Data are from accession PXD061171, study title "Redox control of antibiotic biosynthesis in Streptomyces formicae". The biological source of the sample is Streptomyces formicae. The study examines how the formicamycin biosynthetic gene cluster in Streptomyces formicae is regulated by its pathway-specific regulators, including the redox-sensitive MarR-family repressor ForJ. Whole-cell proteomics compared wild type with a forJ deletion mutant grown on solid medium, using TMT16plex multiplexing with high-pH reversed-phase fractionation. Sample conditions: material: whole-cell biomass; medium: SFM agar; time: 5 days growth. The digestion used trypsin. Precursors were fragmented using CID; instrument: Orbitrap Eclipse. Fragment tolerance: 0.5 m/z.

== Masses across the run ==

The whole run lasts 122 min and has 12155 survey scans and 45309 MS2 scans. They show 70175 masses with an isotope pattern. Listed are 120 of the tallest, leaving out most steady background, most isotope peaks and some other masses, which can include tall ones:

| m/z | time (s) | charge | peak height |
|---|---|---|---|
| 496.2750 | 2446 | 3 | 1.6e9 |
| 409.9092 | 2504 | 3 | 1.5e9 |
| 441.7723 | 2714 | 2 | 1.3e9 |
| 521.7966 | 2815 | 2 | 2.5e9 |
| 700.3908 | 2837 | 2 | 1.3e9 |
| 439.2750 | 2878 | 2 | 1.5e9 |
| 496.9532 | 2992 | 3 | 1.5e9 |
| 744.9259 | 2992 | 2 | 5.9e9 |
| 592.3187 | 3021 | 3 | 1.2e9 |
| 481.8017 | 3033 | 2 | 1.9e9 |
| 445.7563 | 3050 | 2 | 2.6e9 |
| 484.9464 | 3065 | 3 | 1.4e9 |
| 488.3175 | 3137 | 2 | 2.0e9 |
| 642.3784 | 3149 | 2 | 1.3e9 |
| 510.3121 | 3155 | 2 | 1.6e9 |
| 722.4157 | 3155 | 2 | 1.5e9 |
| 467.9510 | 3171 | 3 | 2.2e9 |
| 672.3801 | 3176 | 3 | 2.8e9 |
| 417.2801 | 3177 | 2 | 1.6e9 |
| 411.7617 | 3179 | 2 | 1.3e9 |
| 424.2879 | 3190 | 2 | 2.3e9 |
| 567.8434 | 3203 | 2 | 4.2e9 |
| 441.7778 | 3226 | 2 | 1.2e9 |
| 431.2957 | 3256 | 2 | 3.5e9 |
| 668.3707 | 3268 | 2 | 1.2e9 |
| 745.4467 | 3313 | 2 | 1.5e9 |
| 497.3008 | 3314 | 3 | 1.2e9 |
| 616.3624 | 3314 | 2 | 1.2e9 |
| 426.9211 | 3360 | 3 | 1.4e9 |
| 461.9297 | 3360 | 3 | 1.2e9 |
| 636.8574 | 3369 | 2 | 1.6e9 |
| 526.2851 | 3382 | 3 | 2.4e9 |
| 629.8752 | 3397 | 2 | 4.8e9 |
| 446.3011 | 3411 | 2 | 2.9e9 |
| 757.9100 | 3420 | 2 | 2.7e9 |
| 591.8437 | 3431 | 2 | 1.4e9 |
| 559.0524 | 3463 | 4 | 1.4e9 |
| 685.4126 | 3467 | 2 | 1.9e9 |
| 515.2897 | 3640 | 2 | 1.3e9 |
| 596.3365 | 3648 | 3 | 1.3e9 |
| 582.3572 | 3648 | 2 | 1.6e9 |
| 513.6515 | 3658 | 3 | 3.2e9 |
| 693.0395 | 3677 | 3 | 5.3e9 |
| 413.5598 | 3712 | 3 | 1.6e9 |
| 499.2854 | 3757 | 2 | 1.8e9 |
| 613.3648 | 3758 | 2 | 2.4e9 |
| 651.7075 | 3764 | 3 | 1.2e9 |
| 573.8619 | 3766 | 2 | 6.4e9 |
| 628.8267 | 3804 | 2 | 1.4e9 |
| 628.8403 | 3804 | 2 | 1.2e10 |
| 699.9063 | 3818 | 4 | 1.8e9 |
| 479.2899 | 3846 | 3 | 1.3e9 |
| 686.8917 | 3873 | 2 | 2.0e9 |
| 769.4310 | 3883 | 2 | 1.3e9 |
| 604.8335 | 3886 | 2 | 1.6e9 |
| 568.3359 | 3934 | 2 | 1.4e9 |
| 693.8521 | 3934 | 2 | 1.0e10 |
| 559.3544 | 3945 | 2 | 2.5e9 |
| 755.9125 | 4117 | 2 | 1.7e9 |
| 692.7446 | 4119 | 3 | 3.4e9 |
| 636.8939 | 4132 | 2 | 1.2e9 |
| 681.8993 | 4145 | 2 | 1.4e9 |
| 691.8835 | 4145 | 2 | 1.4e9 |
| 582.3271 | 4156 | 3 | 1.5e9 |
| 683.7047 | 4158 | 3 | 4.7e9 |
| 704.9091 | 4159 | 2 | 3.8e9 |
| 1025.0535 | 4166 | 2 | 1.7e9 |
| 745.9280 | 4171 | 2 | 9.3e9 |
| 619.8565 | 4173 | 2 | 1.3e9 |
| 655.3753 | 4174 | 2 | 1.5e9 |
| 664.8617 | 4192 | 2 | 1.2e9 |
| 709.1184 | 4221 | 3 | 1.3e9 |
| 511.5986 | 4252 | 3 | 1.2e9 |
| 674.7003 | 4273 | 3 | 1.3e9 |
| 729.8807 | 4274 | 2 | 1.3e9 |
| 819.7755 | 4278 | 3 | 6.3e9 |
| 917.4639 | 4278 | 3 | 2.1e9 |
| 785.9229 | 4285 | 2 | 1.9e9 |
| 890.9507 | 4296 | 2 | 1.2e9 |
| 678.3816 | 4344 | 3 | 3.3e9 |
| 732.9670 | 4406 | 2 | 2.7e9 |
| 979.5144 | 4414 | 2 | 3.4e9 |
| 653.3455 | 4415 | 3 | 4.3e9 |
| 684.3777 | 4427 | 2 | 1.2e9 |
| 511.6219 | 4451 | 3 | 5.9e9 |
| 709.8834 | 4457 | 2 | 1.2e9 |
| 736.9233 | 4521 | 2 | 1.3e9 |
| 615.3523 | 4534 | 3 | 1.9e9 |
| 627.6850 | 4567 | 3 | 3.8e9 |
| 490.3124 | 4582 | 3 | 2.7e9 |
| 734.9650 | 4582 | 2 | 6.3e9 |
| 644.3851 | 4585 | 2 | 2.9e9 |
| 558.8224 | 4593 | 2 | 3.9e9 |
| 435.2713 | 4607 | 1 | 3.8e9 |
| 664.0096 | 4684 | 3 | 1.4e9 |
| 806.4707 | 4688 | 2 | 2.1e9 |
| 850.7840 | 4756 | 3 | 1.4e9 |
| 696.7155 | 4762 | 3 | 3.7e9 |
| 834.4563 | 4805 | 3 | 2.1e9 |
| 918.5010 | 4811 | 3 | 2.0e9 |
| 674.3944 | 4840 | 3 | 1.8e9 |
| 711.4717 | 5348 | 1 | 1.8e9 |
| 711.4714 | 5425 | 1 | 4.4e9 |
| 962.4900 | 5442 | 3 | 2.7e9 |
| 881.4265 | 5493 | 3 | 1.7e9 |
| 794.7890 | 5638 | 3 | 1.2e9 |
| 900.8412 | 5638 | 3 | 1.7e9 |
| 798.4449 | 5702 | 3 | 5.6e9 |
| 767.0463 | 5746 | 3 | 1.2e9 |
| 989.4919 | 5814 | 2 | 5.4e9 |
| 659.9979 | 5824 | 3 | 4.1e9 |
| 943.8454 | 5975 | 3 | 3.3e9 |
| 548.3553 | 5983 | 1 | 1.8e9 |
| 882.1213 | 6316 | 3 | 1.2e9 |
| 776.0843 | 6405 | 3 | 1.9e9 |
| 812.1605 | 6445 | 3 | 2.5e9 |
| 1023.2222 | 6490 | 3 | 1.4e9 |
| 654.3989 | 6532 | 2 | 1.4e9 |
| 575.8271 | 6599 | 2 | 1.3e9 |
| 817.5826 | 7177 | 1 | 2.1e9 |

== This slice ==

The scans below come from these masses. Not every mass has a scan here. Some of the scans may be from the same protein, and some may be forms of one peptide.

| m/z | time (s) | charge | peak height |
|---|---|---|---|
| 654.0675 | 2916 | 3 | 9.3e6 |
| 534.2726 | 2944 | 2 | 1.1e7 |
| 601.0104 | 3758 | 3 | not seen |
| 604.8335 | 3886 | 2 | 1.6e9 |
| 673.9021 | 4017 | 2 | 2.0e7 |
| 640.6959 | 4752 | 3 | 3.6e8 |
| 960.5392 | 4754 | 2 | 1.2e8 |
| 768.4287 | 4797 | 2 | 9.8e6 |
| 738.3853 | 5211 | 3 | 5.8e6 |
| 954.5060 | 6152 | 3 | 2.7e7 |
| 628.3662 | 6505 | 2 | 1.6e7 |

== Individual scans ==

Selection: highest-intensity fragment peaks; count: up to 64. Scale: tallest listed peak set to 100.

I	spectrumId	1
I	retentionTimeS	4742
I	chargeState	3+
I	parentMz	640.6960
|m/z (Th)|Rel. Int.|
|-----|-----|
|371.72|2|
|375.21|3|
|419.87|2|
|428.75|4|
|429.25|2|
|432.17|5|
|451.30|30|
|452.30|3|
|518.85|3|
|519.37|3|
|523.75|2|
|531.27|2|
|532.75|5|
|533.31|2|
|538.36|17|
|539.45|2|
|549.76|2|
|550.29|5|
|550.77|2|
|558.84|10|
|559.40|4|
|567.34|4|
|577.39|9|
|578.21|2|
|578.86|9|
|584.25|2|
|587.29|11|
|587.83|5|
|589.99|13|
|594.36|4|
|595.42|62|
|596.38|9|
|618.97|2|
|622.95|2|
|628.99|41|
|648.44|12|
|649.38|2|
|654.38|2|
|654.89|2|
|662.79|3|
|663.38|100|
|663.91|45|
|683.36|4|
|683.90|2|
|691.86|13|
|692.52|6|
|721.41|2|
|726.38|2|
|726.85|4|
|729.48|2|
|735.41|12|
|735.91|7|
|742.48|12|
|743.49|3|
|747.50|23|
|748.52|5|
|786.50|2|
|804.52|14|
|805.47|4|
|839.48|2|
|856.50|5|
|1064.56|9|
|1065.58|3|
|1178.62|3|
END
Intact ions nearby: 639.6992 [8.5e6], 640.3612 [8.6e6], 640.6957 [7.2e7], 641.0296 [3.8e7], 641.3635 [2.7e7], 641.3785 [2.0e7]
Peak labels: 371.72 -> y4++, 428.75 -> y5++, 451.30 -> y1 or b6++, 519.37 -> b2, 538.36 -> y2, 539.45 -> y2 M+1, 558.84 -> y7++, 577.39 -> y3-H2O, 578.21 -> y3-H2O M+1, 587.29 -> y8++, 589.99 -> b8++, 595.42 -> y3, 596.38 -> y3 M+1, 648.44 -> b3, 649.38 -> b3 M+1, 654.38 -> b9-H2O++, 663.38 -> b9++, 691.86 -> b10++, 726.38 -> b11-H2O++, 729.48 -> b4-H2O, 735.41 -> b11++, 742.48 -> y4, 743.49 -> y4 M+1, 747.50 -> b4, 748.52 -> b4 M+1, 786.50 -> b5-H2O, 804.52 -> b5, 805.47 -> b5 M+1, 856.50 -> y5, 1064.56 -> b7, 1065.58 -> b7 M+1, 1178.62 -> b8
Interpretation: [TMTpro]-TLEVGPYNFGSK[TMTpro]
Posterior probability: 99%
From: Putative secreted protease (KY5_3060c, A0A291Q939)

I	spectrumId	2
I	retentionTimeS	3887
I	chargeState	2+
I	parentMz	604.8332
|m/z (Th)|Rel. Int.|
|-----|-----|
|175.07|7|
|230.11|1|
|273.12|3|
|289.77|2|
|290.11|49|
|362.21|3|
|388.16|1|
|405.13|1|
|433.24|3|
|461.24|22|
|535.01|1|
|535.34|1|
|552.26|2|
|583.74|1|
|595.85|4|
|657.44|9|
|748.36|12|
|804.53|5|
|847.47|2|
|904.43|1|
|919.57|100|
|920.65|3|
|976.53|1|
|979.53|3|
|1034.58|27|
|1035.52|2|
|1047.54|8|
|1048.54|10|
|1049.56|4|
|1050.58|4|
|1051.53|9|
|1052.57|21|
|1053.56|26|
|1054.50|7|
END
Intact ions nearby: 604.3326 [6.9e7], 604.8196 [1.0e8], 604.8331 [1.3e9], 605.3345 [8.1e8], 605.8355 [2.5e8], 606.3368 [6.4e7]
Peak labels: 175.07 -> y1, 273.12 -> y2-NH3, 290.11 -> y2, 362.21 -> b1, 405.13 -> y3, 433.24 -> a2, 461.24 -> b2, 595.85 -> prec-H2O++, 657.44 -> b4, 748.36 -> y6, 804.53 -> b5, 919.57 -> b6, 920.65 -> b6 M+1, 1034.58 -> b7, 1035.52 -> b7 M+1
Interpretation: [TMTpro]-GVPVFDDR
Posterior probability: 99%
From: Putative secreted protease (KY5_3060c, A0A291Q939)

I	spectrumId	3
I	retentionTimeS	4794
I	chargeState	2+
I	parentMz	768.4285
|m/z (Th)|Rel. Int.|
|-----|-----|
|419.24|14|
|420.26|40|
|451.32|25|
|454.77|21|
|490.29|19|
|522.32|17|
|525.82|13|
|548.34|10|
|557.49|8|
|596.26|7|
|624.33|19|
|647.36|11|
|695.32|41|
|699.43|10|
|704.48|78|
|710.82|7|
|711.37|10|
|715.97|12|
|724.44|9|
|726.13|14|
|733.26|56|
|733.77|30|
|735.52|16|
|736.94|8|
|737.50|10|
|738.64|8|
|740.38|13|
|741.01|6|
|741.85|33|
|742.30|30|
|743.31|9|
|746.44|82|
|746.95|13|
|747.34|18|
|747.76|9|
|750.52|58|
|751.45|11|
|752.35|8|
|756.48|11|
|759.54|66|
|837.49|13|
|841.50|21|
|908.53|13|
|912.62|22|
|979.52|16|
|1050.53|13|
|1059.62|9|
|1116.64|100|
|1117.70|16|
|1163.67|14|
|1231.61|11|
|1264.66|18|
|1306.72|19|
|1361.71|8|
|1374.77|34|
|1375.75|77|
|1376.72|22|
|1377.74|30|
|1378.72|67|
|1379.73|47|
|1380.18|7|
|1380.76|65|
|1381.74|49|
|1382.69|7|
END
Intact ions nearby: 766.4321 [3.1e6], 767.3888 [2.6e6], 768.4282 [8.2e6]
Peak labels: 420.26 -> b1, 557.49 -> y5, 596.26 -> a3, 624.33 -> b3, 695.32 -> b4, 699.43 -> y7, 759.54 -> prec-H2O++, 837.49 -> b6, 841.50 -> y9, 908.53 -> b7, 912.62 -> y10, 979.52 -> b8, 1050.53 -> b9, 1059.62 -> y11, 1116.64 -> y12, 1117.70 -> y12 M+1, 1163.67 -> b10, 1264.66 -> b11, 1361.71 -> b12
Interpretation: [TMTpro]-DGFAAAAAALTPR
Posterior probability: 99%
From: Aminoglycoside phosphotransferase domain-containing protein (KY5_6316c, A0A291QIM6)

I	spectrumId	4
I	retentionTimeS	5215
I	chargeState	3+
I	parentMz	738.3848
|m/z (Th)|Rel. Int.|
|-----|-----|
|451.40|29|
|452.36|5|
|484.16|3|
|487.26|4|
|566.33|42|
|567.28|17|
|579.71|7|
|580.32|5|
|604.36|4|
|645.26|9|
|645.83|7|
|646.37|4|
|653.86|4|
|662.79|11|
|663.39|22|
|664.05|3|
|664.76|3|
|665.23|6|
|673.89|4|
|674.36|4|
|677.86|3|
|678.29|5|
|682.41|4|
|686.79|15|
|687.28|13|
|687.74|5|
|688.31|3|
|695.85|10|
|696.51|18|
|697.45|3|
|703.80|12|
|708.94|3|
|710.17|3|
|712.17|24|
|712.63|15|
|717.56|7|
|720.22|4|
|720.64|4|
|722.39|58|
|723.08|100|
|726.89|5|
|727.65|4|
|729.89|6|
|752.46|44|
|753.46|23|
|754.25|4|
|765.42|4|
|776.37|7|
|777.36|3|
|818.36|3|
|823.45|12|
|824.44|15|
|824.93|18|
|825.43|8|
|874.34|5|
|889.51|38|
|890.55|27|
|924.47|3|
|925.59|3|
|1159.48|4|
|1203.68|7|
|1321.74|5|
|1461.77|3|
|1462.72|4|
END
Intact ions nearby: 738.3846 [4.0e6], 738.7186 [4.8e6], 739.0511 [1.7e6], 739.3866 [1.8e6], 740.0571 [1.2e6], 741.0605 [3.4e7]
Peak labels: 451.40 -> y1, 452.36 -> y1 M+1, 566.33 -> y2, 567.28 -> y2 M+1, 604.36 -> b3, 645.26 -> b10++, 662.79 -> y9++, 686.79 -> b11-H2O++, 695.85 -> b11++, 722.39 -> b12-H2O++, 752.46 -> y3, 753.46 -> y3 M+1, 776.37 -> b5, 777.36 -> b5 M+1, 823.45 -> y4, 824.44 -> b13++, 889.51 -> b6, 890.55 -> b6 M+1, 924.47 -> y5, 1461.77 -> b12
Interpretation: [TMTpro]-DAIGDLPGDMTAWDK[TMTpro]
Posterior probability: 99%
From: Putative secreted protease (KY5_3060c, A0A291Q939)

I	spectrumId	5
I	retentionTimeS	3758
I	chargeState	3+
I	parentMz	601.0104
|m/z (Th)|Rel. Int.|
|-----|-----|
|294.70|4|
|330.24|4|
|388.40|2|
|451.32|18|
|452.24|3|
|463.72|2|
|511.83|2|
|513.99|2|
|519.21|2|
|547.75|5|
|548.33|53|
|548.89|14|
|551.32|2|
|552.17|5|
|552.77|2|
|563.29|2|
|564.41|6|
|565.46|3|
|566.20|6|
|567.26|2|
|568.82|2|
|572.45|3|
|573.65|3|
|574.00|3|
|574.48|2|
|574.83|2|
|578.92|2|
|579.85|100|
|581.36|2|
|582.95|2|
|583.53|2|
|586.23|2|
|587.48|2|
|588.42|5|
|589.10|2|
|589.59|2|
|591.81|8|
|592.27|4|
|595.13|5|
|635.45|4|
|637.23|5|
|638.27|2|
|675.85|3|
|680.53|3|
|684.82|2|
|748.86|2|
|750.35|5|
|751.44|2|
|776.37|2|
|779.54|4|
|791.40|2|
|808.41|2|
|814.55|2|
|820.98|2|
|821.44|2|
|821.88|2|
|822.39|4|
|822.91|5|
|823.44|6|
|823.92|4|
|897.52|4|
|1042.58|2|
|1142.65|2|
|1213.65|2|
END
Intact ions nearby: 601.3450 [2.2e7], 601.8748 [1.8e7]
Peak labels: 294.70 -> y2++, 330.24 -> y3++, 451.32 -> y1, 452.24 -> y1 M+1, 588.42 -> y2, 675.85 -> b9++, 680.53 -> b3, 779.54 -> b4, 1142.65 -> b7, 1213.65 -> b8
Interpretation: [TMTpro]-YLVVM[Oxidation]TDAHK[TMTpro]
Posterior probability: 90%
From: Lipoprotein (KY5_1924c, A0A291Q5Q7)

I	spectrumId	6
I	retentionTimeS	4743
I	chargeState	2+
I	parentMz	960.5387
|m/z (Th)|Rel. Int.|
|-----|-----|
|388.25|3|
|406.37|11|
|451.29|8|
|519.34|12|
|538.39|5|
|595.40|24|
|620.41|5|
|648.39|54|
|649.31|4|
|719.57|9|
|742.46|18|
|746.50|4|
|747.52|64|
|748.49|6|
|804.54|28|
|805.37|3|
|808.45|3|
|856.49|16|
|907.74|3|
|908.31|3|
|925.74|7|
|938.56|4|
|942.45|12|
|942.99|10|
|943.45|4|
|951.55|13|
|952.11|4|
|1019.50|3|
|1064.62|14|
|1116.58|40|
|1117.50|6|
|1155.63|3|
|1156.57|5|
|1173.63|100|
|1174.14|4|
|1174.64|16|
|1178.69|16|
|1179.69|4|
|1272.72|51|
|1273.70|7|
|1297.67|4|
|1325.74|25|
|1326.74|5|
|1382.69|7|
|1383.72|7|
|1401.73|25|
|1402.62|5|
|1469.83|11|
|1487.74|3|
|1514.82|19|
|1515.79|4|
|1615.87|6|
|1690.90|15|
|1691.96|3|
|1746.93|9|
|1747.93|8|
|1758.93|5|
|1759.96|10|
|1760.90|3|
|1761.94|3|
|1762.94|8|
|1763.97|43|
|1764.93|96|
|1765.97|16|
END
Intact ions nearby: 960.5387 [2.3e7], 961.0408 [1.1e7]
Same neutral mass as scan 1, at another charge and at about the same time. Recurring here: scan 1's b4, b5, b7, b8, y2, y3, y4 and y5.
Peak labels: 406.37 -> b1, 451.29 -> y1, 519.34 -> b2, 538.39 -> y2, 595.40 -> y3, 620.41 -> a3, 648.39 -> b3, 649.31 -> b3 M+1, 719.57 -> a4, 742.46 -> y4, 747.52 -> b4, 748.49 -> b4 M+1, 804.54 -> b5, 805.37 -> b5 M+1, 856.49 -> y5, 951.55 -> prec-H2O++, 1019.50 -> y6, 1064.62 -> b7, 1116.58 -> y7, 1117.50 -> y7 M+1, 1155.63 -> y8-H2O, 1156.57 -> y8-NH3, 1173.63 -> y8, 1178.69 -> b8, 1179.69 -> b8 M+1, 1272.72 -> y9, 1273.70 -> y9 M+1, 1297.67 -> a9, 1325.74 -> b9, 1326.74 -> b9 M+1, 1382.69 -> b10, 1383.72 -> y10-H2O, 1401.73 -> y10, 1402.62 -> y10 M+1, 1469.83 -> b11, 1514.82 -> y11, 1515.79 -> y11 M+1
Interpretation: [TMTpro]-TLEVGPYNFGSK[TMTpro]
Posterior probability: 99%
From: Putative secreted protease (KY5_3060c, A0A291Q939)

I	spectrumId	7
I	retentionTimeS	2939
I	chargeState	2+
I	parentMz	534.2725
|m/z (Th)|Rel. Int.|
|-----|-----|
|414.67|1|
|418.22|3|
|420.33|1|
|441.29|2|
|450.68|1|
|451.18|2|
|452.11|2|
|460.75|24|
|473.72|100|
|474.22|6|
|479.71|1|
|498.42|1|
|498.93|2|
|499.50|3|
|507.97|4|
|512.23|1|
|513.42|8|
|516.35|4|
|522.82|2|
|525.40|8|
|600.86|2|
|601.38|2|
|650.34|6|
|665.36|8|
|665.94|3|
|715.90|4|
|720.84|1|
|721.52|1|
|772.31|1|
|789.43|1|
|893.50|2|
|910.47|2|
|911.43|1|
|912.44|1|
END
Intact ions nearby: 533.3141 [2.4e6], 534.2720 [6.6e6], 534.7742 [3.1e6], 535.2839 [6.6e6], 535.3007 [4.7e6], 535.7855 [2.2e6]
Peak labels: -
Interpretation: unknown

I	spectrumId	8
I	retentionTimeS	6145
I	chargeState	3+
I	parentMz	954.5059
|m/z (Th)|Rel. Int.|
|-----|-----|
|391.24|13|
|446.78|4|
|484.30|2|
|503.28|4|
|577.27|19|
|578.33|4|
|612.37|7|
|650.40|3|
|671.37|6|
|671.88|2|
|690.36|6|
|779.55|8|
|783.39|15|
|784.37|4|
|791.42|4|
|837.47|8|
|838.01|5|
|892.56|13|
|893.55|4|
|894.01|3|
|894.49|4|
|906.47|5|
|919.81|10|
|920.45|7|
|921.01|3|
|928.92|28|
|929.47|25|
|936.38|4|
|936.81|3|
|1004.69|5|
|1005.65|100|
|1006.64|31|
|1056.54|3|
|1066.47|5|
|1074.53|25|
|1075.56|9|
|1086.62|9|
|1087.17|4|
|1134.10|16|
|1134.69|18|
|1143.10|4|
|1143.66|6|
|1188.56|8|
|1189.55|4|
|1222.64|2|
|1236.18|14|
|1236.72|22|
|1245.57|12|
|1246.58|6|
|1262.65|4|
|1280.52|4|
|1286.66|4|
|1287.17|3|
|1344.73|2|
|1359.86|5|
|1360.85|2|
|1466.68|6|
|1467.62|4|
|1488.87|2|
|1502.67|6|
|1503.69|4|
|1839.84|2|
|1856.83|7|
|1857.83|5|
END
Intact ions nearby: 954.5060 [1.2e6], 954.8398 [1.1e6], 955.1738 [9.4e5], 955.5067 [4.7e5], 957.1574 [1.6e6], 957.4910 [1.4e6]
Peak labels: 391.24 -> y3, 577.27 -> y4, 578.33 -> y4 M+1, 650.40 -> b3, 690.36 -> y5, 779.55 -> b4, 791.42 -> y6, 837.47 -> b13++, 892.56 -> b5, 893.55 -> b5 M+1, 906.47 -> y7, 928.92 -> y17++, 1005.65 -> b6, 1006.64 -> b6 M+1, 1056.54 -> y9-H2O, 1074.53 -> y9, 1075.56 -> y9 M+1, 1086.62 -> b18++, 1134.10 -> b19-H2O++, 1143.10 -> b19++, 1188.56 -> y10, 1189.55 -> y10 M+1, 1236.18 -> b20++, 1245.57 -> y11, 1246.58 -> y11 M+1, 1286.66 -> b21++, 1359.86 -> b10, 1360.85 -> b10 M+1, 1488.87 -> b11, 1502.67 -> y13, 1503.69 -> y13 M+1, 1839.84 -> y17-NH3, 1856.83 -> y17, 1857.83 -> y17 M+1
Interpretation: [TMTpro]-FVVELIPGTVEQGNPADTLWTDR
Posterior probability: 99%
From: Lipoprotein (KY5_1924c, A0A291Q5Q7)

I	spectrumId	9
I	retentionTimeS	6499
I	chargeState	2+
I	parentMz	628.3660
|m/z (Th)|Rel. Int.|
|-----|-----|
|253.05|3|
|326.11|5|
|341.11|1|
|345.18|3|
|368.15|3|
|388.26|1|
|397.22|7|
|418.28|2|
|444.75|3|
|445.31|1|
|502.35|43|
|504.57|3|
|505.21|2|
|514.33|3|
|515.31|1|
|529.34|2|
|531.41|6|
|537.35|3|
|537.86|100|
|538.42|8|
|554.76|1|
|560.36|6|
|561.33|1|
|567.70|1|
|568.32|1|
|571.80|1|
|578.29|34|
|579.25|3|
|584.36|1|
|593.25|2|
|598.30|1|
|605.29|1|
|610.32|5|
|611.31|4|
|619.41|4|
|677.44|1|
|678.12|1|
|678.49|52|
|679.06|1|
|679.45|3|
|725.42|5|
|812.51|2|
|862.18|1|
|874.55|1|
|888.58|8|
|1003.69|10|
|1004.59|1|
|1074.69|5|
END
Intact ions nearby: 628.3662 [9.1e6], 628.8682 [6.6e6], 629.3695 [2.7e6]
Peak labels: 253.05 -> y2, 368.15 -> y3, 531.41 -> b2, 560.36 -> y5-H2O, 561.33 -> y5-H2O M+1, 578.29 -> y5, 579.25 -> y5 M+1, 619.41 -> prec-H2O++, 678.49 -> b3, 725.42 -> y6, 888.58 -> b5, 1003.69 -> b6, 1004.59 -> b6 M+1, 1074.69 -> b7
Interpretation: [TMTpro]-LLFPLDAY
Posterior probability: 99%
From: Putative secreted protease (KY5_3060c, A0A291Q939)

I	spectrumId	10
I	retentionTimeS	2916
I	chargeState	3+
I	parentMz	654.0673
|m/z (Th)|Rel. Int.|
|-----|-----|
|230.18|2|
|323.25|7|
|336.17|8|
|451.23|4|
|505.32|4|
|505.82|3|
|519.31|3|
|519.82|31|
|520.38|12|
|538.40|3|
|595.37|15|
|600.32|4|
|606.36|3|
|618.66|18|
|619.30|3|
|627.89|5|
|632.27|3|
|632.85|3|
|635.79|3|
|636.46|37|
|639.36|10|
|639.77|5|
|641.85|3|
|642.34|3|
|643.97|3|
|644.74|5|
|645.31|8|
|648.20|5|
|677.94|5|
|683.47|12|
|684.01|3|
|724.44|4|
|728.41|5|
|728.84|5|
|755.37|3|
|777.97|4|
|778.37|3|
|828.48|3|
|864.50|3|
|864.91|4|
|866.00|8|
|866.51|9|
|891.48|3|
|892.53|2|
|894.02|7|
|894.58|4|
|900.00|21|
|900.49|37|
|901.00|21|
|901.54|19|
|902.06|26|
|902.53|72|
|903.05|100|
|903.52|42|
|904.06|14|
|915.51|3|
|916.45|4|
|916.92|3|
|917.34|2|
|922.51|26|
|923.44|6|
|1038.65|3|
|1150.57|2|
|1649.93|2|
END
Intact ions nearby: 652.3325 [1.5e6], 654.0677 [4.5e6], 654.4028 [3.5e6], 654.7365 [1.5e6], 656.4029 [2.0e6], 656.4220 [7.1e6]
Peak labels: 451.23 -> y1, 505.32 -> b2, 519.82 -> b4++, 538.40 -> y2, 595.37 -> y3, 606.36 -> b3, 618.66 -> b6++, 648.20 -> prec-H2O+++, 677.94 -> y7++, 683.47 -> b7++, 724.44 -> y4, 728.41 -> y8++, 755.37 -> b9++, 777.97 -> y9++, 922.51 -> y6, 923.44 -> y6 M+1, 1038.65 -> b4
Interpretation: [TMTpro]-TVTK[TMTpro]PTEGSK[TMTpro]
Posterior probability: 99%
From: Putative secreted protease (KY5_3060c, A0A291Q939)

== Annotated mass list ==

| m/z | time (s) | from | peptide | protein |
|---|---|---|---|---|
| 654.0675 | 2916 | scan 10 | [TMTpro]-TVTK[TMTpro]PTEGSK[TMTpro] | Putative secreted protease (A0A291Q939) |
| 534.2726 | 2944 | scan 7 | unlabelled | - |
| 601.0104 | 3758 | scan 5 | [TMTpro]-YLVVM[Oxidation]TDAHK[TMTpro] | Lipoprotein (A0A291Q5Q7) |
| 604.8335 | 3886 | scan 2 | [TMTpro]-GVPVFDDR | Putative secreted protease (A0A291Q939) |
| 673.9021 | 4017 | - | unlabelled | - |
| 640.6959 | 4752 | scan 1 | [TMTpro]-TLEVGPYNFGSK[TMTpro] | Putative secreted protease (A0A291Q939) |
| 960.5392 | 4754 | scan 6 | [TMTpro]-TLEVGPYNFGSK[TMTpro] | Putative secreted protease (A0A291Q939) |
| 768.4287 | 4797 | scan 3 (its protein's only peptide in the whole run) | [TMTpro]-DGFAAAAAALTPR | Aminoglycoside phosphotransferase domain-containing protein (A0A291QIM6) (rests on one peptide) |
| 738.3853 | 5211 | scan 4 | [TMTpro]-DAIGDLPGDMTAWDK[TMTpro] | Putative secreted protease (A0A291Q939) |
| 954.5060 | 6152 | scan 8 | [TMTpro]-FVVELIPGTVEQGNPADTLWTDR | Lipoprotein (A0A291Q5Q7) |
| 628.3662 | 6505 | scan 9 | [TMTpro]-LLFPLDAY | Putative secreted protease (A0A291Q939) |

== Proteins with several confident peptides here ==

- Scans 1, 2, 4, 6, 9 and 10: 5 peptides of Putative secreted protease (KY5_3060c, A0A291Q939). These scans cover residues 406-420, 466-475, 562-569, 650-661 and 752-759 of its 803 residues.
- Scans 5 and 8: 2 peptides of Lipoprotein (KY5_1924c, A0A291Q5Q7). These scans cover residues 208-230 and 300-309 of its 357 residues.